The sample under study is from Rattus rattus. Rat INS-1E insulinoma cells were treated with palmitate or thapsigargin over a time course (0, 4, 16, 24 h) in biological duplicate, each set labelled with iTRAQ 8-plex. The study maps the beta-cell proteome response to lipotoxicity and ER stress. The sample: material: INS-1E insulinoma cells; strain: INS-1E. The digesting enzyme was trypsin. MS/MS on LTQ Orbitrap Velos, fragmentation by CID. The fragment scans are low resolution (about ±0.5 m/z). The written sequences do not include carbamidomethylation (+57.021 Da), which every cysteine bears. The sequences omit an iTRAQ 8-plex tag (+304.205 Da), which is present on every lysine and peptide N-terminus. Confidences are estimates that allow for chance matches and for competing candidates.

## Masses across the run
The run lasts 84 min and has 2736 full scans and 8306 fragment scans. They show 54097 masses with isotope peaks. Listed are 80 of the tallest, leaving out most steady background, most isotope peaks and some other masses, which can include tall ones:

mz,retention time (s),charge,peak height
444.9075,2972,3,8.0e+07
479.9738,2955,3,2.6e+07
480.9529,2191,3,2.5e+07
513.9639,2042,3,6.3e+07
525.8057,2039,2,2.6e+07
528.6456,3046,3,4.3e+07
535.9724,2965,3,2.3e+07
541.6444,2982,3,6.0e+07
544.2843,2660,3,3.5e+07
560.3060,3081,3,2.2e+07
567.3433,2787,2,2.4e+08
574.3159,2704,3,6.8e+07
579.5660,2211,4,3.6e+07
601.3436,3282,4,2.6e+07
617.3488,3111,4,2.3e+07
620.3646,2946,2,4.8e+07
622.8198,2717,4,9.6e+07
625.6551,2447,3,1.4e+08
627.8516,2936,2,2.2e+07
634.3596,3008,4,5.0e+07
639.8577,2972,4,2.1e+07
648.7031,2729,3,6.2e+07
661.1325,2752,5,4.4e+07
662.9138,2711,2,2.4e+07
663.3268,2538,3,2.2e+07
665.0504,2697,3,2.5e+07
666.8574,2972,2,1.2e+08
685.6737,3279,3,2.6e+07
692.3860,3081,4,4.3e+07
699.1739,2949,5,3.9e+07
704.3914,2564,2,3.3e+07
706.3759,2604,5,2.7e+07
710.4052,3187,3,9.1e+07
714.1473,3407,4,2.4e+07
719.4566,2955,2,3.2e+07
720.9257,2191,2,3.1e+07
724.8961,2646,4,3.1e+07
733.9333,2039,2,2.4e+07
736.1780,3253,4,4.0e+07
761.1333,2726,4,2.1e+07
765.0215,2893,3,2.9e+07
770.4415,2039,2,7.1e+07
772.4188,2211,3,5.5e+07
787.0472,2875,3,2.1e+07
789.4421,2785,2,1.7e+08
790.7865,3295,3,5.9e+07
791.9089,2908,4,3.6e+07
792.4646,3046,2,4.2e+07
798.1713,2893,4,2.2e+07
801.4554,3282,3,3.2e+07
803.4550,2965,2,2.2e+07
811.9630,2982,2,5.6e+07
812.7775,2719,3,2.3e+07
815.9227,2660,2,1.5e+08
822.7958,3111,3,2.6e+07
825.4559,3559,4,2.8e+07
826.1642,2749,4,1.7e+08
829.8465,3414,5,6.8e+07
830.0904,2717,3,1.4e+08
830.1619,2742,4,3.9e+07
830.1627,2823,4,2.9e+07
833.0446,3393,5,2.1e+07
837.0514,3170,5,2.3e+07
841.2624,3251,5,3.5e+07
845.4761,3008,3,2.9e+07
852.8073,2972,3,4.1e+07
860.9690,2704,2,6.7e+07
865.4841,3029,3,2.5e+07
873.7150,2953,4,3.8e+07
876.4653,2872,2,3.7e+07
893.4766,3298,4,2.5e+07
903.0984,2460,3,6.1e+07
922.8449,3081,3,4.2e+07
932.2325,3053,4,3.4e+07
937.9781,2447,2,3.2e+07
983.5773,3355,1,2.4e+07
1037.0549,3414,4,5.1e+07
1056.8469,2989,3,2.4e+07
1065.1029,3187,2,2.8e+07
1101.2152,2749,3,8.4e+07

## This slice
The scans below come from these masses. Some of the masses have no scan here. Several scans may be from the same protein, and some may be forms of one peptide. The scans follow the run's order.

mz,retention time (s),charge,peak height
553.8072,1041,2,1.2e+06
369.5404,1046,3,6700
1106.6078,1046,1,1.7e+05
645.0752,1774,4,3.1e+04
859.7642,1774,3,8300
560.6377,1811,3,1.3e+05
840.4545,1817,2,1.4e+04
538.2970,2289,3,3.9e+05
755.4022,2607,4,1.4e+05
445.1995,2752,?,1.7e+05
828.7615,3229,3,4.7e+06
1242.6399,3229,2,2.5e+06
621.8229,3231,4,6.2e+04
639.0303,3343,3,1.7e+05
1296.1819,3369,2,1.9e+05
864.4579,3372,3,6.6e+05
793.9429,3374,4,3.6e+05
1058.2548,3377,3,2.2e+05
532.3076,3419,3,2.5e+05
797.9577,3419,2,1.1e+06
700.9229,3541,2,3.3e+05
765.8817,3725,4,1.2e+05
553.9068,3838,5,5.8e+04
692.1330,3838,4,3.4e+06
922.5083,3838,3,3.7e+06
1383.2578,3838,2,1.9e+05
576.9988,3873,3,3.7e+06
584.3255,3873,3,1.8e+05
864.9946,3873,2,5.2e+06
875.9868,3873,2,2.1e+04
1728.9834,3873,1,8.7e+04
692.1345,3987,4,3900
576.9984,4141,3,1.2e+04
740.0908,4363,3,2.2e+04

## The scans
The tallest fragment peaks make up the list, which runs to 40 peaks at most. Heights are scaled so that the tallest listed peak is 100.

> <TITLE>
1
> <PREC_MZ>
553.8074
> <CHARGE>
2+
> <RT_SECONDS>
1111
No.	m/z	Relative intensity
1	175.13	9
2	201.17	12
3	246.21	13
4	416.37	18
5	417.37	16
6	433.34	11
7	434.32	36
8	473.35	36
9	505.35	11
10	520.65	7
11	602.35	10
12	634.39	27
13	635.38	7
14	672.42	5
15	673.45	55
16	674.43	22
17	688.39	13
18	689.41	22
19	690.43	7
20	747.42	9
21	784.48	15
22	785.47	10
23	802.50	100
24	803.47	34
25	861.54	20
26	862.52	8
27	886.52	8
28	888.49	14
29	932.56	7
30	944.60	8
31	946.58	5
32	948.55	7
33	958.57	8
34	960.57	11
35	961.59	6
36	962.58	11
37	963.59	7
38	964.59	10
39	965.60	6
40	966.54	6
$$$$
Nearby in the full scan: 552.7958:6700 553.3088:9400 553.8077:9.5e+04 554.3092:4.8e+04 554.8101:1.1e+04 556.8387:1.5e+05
Suggested sequence: EAELNAR, secure
From: Nucleobindin-1 (Nucb1, Q63083, Rattus norvegicus)
Assignments:
175.13: y1
246.21: y2
473.35: y4
602.35: y5
673.45: y6
434.32: b1
505.35: b2
634.39: b3
747.42: b4
861.54: b5
932.56: b6
635.38: b3 iso1
674.43: y6 iso1
862.52: b5 iso1

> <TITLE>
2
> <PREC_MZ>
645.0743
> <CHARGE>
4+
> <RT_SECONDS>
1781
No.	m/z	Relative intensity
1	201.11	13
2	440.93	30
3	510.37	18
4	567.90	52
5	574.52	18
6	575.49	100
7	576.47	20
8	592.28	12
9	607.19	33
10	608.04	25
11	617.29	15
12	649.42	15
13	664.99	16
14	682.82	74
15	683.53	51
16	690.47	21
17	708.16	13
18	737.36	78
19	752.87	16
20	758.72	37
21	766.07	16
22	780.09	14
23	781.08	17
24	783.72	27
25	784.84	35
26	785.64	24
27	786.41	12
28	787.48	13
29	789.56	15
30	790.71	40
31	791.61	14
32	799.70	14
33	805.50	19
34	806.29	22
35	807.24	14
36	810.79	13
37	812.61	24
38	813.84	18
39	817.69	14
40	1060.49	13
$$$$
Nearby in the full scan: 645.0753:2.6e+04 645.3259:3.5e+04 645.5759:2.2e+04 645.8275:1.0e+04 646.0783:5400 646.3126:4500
Suggested sequence: SSLGVRDDDDM(+15.99)GECLKR, secure
From: Immunity-related GTPase family M protein (Irgm, Q6AYC2, Rattus norvegicus)
Assignments:
440.93: y4^2+
664.99: y8^2+
780.09: y10^2+
592.28: b3
649.42: b4
510.37: b7^2+
567.90: b8^2+
682.82: b10^2+
784.84: b12^2+
607.19: y2 or y7^2+

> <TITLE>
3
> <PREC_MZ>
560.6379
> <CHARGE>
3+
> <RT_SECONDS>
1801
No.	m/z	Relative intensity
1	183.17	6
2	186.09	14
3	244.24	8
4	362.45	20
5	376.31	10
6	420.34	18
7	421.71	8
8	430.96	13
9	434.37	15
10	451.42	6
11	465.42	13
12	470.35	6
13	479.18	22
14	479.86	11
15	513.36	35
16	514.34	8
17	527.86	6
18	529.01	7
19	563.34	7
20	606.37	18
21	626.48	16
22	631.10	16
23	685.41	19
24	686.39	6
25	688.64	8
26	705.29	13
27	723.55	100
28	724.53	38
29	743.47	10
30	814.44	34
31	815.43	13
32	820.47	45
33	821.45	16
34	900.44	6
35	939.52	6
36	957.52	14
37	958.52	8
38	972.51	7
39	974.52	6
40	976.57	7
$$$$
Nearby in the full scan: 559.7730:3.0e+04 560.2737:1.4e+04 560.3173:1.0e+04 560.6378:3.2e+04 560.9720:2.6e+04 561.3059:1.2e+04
Suggested sequence: DGEVDHPIIQPR, secure
From: Voltage-dependent L-type calcium channel subunit alpha (Cacna1c, A0A8I5YBT4, Rattus norvegicus)
Assignments:
513.36: y4
626.48: y5
723.55: y6
362.45: y6^2+
430.96: y7^2+
631.10: y11^2+
420.34: b1
606.37: b3
820.47: b5
957.52: b6
527.86: b7^2+
529.01: y9-18^2+
939.52: b6-18
470.35: b6-18^2+
705.29: b4 or b10^2+
514.34: y4 iso1
724.53: y6 iso1
821.45: b5 iso1
958.52: b6 iso1

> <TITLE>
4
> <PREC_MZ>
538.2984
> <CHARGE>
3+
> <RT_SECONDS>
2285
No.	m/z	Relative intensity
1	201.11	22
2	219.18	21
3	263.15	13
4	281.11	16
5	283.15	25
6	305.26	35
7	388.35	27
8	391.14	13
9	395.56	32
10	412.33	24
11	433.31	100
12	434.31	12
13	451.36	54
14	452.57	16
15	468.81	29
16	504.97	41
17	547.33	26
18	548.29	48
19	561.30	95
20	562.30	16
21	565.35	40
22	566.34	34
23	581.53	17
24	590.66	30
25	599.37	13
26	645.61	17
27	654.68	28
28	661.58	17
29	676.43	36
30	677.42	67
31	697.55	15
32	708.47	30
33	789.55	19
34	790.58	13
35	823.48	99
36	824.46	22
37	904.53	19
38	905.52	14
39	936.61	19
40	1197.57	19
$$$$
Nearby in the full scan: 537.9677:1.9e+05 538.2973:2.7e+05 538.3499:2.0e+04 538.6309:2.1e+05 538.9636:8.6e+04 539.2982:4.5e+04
Suggested sequence: unassigned

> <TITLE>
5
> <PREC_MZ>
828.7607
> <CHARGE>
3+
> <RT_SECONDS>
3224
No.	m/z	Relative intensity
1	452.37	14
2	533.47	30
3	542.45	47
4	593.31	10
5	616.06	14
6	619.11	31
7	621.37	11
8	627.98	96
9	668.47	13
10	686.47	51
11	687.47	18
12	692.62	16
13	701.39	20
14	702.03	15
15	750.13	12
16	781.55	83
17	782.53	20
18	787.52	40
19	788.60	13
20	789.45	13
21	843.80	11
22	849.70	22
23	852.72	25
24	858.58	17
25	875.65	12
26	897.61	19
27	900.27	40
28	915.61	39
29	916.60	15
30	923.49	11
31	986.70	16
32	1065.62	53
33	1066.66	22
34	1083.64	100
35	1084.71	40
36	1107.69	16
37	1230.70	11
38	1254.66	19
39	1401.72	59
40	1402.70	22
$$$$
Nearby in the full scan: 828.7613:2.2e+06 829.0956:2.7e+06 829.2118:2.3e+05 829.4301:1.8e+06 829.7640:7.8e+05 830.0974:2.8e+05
Suggested sequence: FSELPTQM(+15.99)FPAGATPAEITR, secure
From: Protein AAR2 homolog (Aar2, A0A0G2K0P7, Rattus norvegicus)
Assignments:
686.47: y6
787.52: y7
858.58: y8
915.61: y9
986.70: y10
1083.64: y11
542.45: y11^2+
1230.70: y12
616.06: y12^2+
852.72: y16^2+
452.37: b1
668.47: b3
781.55: b4
1107.69: b7
1254.66: b8
627.98: b8^2+
1401.72: b9
701.39: b9^2+
750.13: b10^2+
849.70: b13^2+
900.27: b14^2+
897.61: y9-18
533.47: y11-18^2+
687.47: y6 iso1
782.53: b4 iso1
788.60: y7 iso1
916.60: y9 iso1
1084.71: y11 iso1
1402.70: b9 iso1

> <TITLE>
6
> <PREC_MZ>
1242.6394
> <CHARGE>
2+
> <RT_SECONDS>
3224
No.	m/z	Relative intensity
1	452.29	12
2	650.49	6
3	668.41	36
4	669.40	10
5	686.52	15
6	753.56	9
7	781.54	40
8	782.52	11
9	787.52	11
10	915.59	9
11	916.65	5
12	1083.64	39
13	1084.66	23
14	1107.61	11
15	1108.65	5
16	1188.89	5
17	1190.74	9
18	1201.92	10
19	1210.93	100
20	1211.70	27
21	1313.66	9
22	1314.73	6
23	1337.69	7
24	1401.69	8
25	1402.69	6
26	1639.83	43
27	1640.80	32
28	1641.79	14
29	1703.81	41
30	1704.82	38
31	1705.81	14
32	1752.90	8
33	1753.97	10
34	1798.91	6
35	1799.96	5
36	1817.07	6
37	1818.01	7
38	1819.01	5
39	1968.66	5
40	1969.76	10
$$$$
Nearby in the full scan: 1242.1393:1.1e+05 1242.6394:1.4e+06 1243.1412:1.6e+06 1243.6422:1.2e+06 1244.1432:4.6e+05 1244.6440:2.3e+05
The same neutral mass as scan 5, in a different charge state and at about the same time. Shared peaks include scan 5's b3, b4, b7, b9, y6, y7, y9 and y11.
Suggested sequence: FSELPTQM(+15.99)FPAGATPAEITR, probable
From: Protein AAR2 homolog (Aar2, A0A0G2K0P7, Rattus norvegicus)
Assignments:
686.52: y6
787.52: y7
915.59: y9
1083.64: y11
1703.81: y16
1817.07: y17
452.29: b1
668.41: b3
781.54: b4
1107.61: b7
1401.69: b9
1798.91: b14
650.49: b3-18
753.56: y14^2+ or a4
782.52: b4 iso1
916.65: y9 iso1
1084.66: y11 iso1
1108.65: b7 iso1
1402.69: b9 iso1
1704.82: y16 iso1
1818.01: y17 iso1

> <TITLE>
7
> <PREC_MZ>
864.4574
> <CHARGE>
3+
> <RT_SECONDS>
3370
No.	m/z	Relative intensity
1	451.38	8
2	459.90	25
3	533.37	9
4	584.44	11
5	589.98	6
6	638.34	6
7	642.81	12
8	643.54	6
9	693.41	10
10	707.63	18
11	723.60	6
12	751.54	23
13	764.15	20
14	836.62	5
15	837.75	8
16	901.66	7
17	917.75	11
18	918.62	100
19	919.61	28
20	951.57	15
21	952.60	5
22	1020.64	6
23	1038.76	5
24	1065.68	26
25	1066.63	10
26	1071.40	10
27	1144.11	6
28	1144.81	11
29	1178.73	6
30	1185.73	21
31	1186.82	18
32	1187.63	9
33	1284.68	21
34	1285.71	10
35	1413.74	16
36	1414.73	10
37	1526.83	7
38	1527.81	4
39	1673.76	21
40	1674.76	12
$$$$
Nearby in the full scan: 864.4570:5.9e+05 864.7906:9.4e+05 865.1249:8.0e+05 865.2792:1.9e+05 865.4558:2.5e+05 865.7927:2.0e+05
Suggested sequence: TIDW(+31.99)VSFVEIM(+15.99)PQNQK, probable
From: ATP synthase peripheral stalk subunit d, mitochondrial (Atp5pd, P31399, Rattus norvegicus)
Assignments:
451.38: y1
693.41: y3
918.62: y5
459.90: y5^2+
1065.68: y6
533.37: y6^2+
1178.73: y7
589.98: y7^2+
951.57: b5
1038.76: b6
1185.73: b7
1284.68: b8
642.81: b8^2+
1413.74: b9
707.63: b9^2+
1526.83: b10
764.15: b10^2+
1673.76: b11
837.75: b11^2+
1071.40: b15^2+
901.66: y5-17
1020.64: b6-18
919.61: y5 iso1
952.60: b5 iso1
1066.63: y6 iso1
1186.82: b7 iso1
1285.71: b8 iso1
1414.73: b9 iso1
1527.81: b10 iso1
1674.76: b11 iso1

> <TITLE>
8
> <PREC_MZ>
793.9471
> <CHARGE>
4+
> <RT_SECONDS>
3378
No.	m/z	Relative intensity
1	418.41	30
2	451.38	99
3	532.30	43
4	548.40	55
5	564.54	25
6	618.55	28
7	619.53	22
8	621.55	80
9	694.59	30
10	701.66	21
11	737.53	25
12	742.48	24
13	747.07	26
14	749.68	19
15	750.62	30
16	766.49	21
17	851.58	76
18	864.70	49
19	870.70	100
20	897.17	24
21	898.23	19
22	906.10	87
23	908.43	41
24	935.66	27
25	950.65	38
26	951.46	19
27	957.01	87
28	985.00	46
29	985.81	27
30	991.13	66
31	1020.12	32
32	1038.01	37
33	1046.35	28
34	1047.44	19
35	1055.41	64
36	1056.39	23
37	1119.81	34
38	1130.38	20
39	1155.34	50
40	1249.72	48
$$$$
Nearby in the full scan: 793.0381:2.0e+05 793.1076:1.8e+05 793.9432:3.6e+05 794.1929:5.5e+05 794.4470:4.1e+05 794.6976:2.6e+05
Suggested sequence: LSIW(+31.99)NIADIADKQEANEGLK, probable
From: WD repeat-containing protein 7 (Wdr7, Q9ERH3, Rattus norvegicus)
Assignments:
451.38: y1
564.54: y2
621.55: y3
750.62: y4
864.70: y5
935.66: y6
870.70: y10^2+
906.10: y11^2+
1020.12: y13^2+
418.41: b1
618.55: b3
950.65: b5
1249.72: b8
991.13: b12^2+
1055.41: b13^2+
1119.81: b14^2+
1155.34: b15^2+
897.17: y11-18^2+
1046.35: b13-18^2+
951.46: b5 iso1

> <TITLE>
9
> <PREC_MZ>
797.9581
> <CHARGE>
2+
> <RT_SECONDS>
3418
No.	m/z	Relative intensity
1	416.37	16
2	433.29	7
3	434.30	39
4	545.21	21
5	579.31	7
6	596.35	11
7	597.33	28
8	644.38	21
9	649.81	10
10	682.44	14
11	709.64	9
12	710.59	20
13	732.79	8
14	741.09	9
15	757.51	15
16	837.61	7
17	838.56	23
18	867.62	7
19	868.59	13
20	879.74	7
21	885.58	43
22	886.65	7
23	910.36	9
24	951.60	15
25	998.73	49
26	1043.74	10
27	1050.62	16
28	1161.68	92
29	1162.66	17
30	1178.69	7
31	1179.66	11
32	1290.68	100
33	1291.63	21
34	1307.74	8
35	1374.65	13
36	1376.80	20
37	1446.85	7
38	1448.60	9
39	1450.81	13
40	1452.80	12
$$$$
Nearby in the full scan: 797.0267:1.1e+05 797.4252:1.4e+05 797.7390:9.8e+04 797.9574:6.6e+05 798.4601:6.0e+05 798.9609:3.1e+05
Suggested sequence: EYIQLVEQLR, secure
From: Very low-density lipoprotein receptor (Vldlr, P98166, Rattus norvegicus)
Assignments:
416.37: y3
545.21: y4
644.38: y5
757.51: y6
885.58: y7
998.73: y8
1161.68: y9
434.30: b1
597.33: b2
710.59: b3
838.56: b4
951.60: b5
1050.62: b6
1179.66: b7
1307.74: b8
867.62: y7-18
868.59: y7-17
579.31: b2-18
1290.68: b8-17
682.44: a3
886.65: y7 iso1
1291.63: b8-17 iso1

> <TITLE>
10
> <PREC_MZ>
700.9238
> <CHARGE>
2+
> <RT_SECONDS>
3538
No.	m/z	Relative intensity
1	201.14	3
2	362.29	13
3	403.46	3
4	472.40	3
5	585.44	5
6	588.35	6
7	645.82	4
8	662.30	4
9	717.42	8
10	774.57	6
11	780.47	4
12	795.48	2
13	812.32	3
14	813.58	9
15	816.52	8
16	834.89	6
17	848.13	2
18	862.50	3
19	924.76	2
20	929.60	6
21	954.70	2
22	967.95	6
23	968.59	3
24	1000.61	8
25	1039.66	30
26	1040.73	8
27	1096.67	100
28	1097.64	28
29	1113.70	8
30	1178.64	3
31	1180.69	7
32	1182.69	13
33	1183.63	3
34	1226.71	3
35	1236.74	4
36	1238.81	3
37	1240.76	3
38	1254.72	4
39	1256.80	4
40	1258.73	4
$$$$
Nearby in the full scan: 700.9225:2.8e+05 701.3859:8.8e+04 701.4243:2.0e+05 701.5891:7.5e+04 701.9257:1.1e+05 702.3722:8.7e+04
Suggested sequence: GPEEVLALIR, secure
From: HAUS augmin-like complex, subunit 5 (Haus5, D4AB06, Rattus norvegicus)
Assignments:
472.40: y4
585.44: y5
813.58: y7
1039.66: y9
362.29: b1
588.35: b3
717.42: b4
816.52: b5
929.60: b6
1000.61: b7
1113.70: b8
1226.71: b9
795.48: y7-18
1096.67: b8-17
1040.73: y9 iso1
1097.64: b8-17 iso1

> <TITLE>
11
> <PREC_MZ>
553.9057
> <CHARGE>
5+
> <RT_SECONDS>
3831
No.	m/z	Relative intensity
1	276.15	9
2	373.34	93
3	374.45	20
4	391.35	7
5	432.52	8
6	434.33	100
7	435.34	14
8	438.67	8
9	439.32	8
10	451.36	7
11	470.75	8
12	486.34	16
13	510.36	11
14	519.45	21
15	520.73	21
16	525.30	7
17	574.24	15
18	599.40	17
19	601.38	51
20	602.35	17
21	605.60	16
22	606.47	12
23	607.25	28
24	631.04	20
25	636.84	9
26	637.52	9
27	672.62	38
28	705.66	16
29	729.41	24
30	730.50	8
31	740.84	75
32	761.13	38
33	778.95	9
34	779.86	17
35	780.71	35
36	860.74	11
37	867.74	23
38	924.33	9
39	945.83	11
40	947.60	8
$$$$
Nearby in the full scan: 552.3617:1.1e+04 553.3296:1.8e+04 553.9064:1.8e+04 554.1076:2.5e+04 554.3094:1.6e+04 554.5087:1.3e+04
Suggested sequence: EIPFAKDFYVAFQDLPTR, secure
From: DNA replication licensing factor MCM6 (Mcm6, A0ABK0L4H1, Rattus norvegicus)
Assignments:
276.15: y2
373.34: y3
486.34: y4
601.38: y5
729.41: y6
438.67: y7^2+
947.60: y8
605.60: y10^2+
740.84: y16^3+
434.33: b1
705.66: b7^2+
778.95: b8^2+
860.74: b9^2+
945.83: b11^2+
519.45: a2
374.45: y3 iso1
435.34: b1 iso1
602.35: y5 iso1
730.50: y6 iso1

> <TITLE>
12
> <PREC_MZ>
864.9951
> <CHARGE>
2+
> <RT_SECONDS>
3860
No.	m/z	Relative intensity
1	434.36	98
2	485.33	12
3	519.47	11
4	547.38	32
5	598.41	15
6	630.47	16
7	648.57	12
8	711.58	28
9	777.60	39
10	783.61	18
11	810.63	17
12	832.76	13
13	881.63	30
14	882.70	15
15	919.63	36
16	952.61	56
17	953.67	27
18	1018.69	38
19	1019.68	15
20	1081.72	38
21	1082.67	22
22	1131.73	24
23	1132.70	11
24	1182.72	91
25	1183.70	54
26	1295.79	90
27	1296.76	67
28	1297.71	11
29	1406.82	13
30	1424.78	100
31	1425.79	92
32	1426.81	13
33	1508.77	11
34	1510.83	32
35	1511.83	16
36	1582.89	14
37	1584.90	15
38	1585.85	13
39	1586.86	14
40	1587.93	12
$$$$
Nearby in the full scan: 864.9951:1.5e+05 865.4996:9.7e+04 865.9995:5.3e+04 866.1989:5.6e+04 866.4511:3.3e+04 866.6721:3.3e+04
Suggested sequence: EITEAAVLLFYR, secure
From: Intelectin 1 (Galactofuranose binding) (Itln1, Q499T8, Rattus norvegicus)
Assignments:
485.33: y3
598.41: y4
711.58: y5
810.63: y6
881.63: y7
952.61: y8
1081.72: y9
1182.72: y10
1295.79: y11
434.36: b1
547.38: b2
777.60: b4
919.63: b6
1018.69: b7
1131.73: b8
630.47: b3-18
519.47: a2
648.57: b3 or y11^2+
882.70: y7 iso1
953.67: y8 iso1
1019.68: b7 iso1
1082.67: y9 iso1
1132.70: b8 iso1
1183.70: y10 iso1
1296.76: y11 iso1

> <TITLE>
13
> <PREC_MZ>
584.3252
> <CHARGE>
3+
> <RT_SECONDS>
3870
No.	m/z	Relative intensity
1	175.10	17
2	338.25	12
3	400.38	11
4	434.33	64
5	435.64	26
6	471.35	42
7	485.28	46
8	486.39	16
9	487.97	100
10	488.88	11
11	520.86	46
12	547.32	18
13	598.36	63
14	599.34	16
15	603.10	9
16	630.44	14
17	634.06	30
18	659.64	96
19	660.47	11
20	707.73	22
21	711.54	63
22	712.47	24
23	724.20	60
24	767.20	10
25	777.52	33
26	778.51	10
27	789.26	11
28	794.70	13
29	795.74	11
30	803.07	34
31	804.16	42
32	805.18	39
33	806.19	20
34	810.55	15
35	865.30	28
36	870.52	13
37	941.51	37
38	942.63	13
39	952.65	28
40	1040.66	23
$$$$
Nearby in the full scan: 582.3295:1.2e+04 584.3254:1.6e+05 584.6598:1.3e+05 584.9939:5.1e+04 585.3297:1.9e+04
Relative to scan 12, this peptide measures about 21.98 Da heavier. Shared peaks include that scan's b1, b2, y3, y4, y5, y6 and y8. Moved by the same mass: that scan's b6 to 941.51, b7 to 1040.66.
Suggested sequence: EITEAAVLLFYR plus a sodium ion in place of a proton (+21.982 Da), site not determined, probable
From: Intelectin 1 (Galactofuranose binding) (Itln1, Q499T8, Rattus norvegicus)
Assignments:
175.10: y1
338.25: y2
485.28: y3
598.36: y4
711.54: y5
810.55: y6
952.65: y8
603.10: y10^2+
659.64: y11^2+
434.33: b1
547.32: b2
400.38: b4^2+
870.52: b5
941.51: b6
471.35: b6^2+
1040.66: b7
520.86: b7^2+
634.06: b9^2+
707.73: b10^2+
789.26: b11^2+
630.44: b3-18
486.39: y3 iso1
599.34: y4 iso1
712.47: y5 iso1
942.63: b6 iso1

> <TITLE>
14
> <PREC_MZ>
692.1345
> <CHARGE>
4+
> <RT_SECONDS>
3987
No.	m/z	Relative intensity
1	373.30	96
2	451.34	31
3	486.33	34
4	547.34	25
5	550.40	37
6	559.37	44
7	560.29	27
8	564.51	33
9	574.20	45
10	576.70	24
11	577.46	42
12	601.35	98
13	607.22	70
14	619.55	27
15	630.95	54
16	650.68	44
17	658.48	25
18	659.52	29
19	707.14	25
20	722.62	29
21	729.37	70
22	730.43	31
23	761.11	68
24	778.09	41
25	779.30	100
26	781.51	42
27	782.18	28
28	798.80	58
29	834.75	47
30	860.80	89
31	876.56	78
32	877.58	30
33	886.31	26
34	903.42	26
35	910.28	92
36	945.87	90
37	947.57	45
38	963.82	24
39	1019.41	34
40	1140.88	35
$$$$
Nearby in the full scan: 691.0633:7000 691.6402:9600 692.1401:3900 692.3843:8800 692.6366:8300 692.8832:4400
The same neutral mass as scan 11, at another charge, but 3 min later. The peaks in common include scan 11's b9^2+, b11^2+, y3, y4, y5, y6 and y8.
Suggested sequence: EIPFAKDFYVAFQDLPTR, secure
From: DNA replication licensing factor MCM6 (Mcm6, A0ABK0L4H1, Rattus norvegicus)
Assignments:
373.30: y3
486.33: y4
601.35: y5
729.37: y6
876.56: y7
947.57: y8
547.34: b2
860.80: b9^2+
910.28: b10^2+
945.87: b11^2+
1019.41: b12^2+
1140.88: b14^2+
730.43: y6 iso1
877.58: y7 iso1

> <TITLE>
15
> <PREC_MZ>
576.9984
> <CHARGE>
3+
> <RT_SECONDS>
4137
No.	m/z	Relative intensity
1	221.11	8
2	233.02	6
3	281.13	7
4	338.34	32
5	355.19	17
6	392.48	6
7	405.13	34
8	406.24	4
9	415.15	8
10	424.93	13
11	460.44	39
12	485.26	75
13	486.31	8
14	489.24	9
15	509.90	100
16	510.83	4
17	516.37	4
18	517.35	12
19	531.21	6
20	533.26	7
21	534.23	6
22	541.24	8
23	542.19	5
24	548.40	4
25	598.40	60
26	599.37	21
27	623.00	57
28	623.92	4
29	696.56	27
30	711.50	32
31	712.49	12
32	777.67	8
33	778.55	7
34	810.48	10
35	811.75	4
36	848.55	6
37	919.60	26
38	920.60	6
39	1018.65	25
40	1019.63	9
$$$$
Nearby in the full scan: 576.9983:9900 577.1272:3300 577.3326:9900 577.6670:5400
The same neutral mass as scan 12, at another charge, but 5 min later. Recurring here: that scan's b6, b7, y3, y4, y5 and y6.
Suggested sequence: EITEAAVLLFYR, secure
From: Intelectin 1 (Galactofuranose binding) (Itln1, Q499T8, Rattus norvegicus)
Assignments:
338.34: y2
485.26: y3
598.40: y4
711.50: y5
810.48: y6
541.24: y9^2+
848.55: b5
424.93: b5^2+
919.60: b6
460.44: b6^2+
1018.65: b7
509.90: b7^2+
623.00: b9^2+
696.56: b10^2+
777.67: b4 or b11^2+
486.31: y3 iso1
599.37: y4 iso1
712.49: y5 iso1
920.60: b6 iso1
1019.63: b7 iso1

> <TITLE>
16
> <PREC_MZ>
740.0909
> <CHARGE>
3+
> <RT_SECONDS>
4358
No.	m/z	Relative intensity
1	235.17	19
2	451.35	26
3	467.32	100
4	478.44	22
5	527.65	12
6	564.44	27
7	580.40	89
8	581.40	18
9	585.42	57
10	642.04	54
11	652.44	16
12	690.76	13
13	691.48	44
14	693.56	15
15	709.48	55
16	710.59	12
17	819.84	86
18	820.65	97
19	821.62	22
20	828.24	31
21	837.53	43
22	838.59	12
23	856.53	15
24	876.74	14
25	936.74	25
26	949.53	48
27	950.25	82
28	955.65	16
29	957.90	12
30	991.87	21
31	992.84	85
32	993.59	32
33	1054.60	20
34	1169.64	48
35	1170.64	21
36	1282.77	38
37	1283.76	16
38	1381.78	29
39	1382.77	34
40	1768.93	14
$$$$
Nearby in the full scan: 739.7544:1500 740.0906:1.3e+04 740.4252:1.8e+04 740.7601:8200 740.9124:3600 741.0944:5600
Suggested sequence: SFLGM(+31.99)VVDIVQELK, outside chance
From: Pyridoxal kinase (Pdxk, O35331, Rattus norvegicus), if the peptide is right
Assignments:
451.35: y1
564.44: y2
693.56: y3
652.44: b3
709.48: b4
828.24: b12^2+
691.48: b4-18
690.76: b10-18^2+
710.59: b4 iso1

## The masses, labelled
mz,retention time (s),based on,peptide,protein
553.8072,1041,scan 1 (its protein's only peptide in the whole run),EAELNAR,Nucb1 (rests on one peptide)
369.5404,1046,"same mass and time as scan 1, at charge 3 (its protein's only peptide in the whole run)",EAELNAR,Nucb1 (rests on one peptide)
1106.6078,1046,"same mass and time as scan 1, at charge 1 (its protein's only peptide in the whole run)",EAELNAR,Nucb1 (rests on one peptide)
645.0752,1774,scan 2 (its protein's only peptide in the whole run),SSLGVRDDDDM(+15.99)GECLKR,Irgm (rests on one peptide)
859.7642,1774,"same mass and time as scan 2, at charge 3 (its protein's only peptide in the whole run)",SSLGVRDDDDM(+15.99)GECLKR,Irgm (rests on one peptide)
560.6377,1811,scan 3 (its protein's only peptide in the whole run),DGEVDHPIIQPR,Cacna1c (rests on one peptide)
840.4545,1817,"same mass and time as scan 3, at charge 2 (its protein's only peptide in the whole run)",DGEVDHPIIQPR,Cacna1c (rests on one peptide)
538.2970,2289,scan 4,unknown,-
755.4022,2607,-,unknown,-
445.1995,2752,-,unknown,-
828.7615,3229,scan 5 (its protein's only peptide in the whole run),FSELPTQM(+15.99)FPAGATPAEITR,Aar2 (rests on one peptide)
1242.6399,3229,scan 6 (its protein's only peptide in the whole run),FSELPTQM(+15.99)FPAGATPAEITR,Aar2 (rests on one peptide)
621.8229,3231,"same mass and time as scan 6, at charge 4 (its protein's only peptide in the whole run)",FSELPTQM(+15.99)FPAGATPAEITR,Aar2 (rests on one peptide)
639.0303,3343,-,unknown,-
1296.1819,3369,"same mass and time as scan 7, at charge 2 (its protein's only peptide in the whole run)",TIDW(+31.99)VSFVEIM(+15.99)PQNQK,Atp5pd (rests on one peptide)
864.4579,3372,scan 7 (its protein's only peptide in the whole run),TIDW(+31.99)VSFVEIM(+15.99)PQNQK,Atp5pd (rests on one peptide)
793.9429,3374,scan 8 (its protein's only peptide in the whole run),LSIW(+31.99)NIADIADKQEANEGLK,Wdr7 (rests on one peptide)
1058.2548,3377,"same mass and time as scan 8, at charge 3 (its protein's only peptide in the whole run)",LSIW(+31.99)NIADIADKQEANEGLK,Wdr7 (rests on one peptide)
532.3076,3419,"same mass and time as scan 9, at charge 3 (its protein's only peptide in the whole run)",EYIQLVEQLR,Vldlr (rests on one peptide)
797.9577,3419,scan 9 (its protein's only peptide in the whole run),EYIQLVEQLR,Vldlr (rests on one peptide)
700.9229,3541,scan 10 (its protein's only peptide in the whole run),GPEEVLALIR,Haus5 (rests on one peptide)
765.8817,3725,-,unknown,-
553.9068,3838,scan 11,EIPFAKDFYVAFQDLPTR,Mcm6
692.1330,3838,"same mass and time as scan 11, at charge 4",EIPFAKDFYVAFQDLPTR,Mcm6
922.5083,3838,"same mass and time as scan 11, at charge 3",EIPFAKDFYVAFQDLPTR,Mcm6
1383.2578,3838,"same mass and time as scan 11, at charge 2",EIPFAKDFYVAFQDLPTR,Mcm6
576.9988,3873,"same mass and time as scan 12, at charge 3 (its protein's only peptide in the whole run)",EITEAAVLLFYR,Itln1 (rests on one peptide)
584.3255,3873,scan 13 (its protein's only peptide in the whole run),EITEAAVLLFYR + a sodium ion in place of a proton (+21.982 Da) (site open),Itln1 (rests on one peptide)
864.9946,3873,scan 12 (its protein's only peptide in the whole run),EITEAAVLLFYR,Itln1 (rests on one peptide)
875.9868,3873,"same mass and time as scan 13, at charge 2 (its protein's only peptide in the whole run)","EITEAAVLLFYR and a sodium ion in place of a proton (+21.982 Da), position not fixed by the fragments",Itln1 (rests on one peptide)
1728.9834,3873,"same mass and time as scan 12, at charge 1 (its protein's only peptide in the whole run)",EITEAAVLLFYR,Itln1 (rests on one peptide)
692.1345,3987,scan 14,EIPFAKDFYVAFQDLPTR,Mcm6
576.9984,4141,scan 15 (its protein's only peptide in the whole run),EITEAAVLLFYR,Itln1 (rests on one peptide)
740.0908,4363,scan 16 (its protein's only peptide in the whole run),SFLGM(+31.99)VVDIVQELK (only a guess),"Pdxk, if the peptide is right (rests on one peptide)"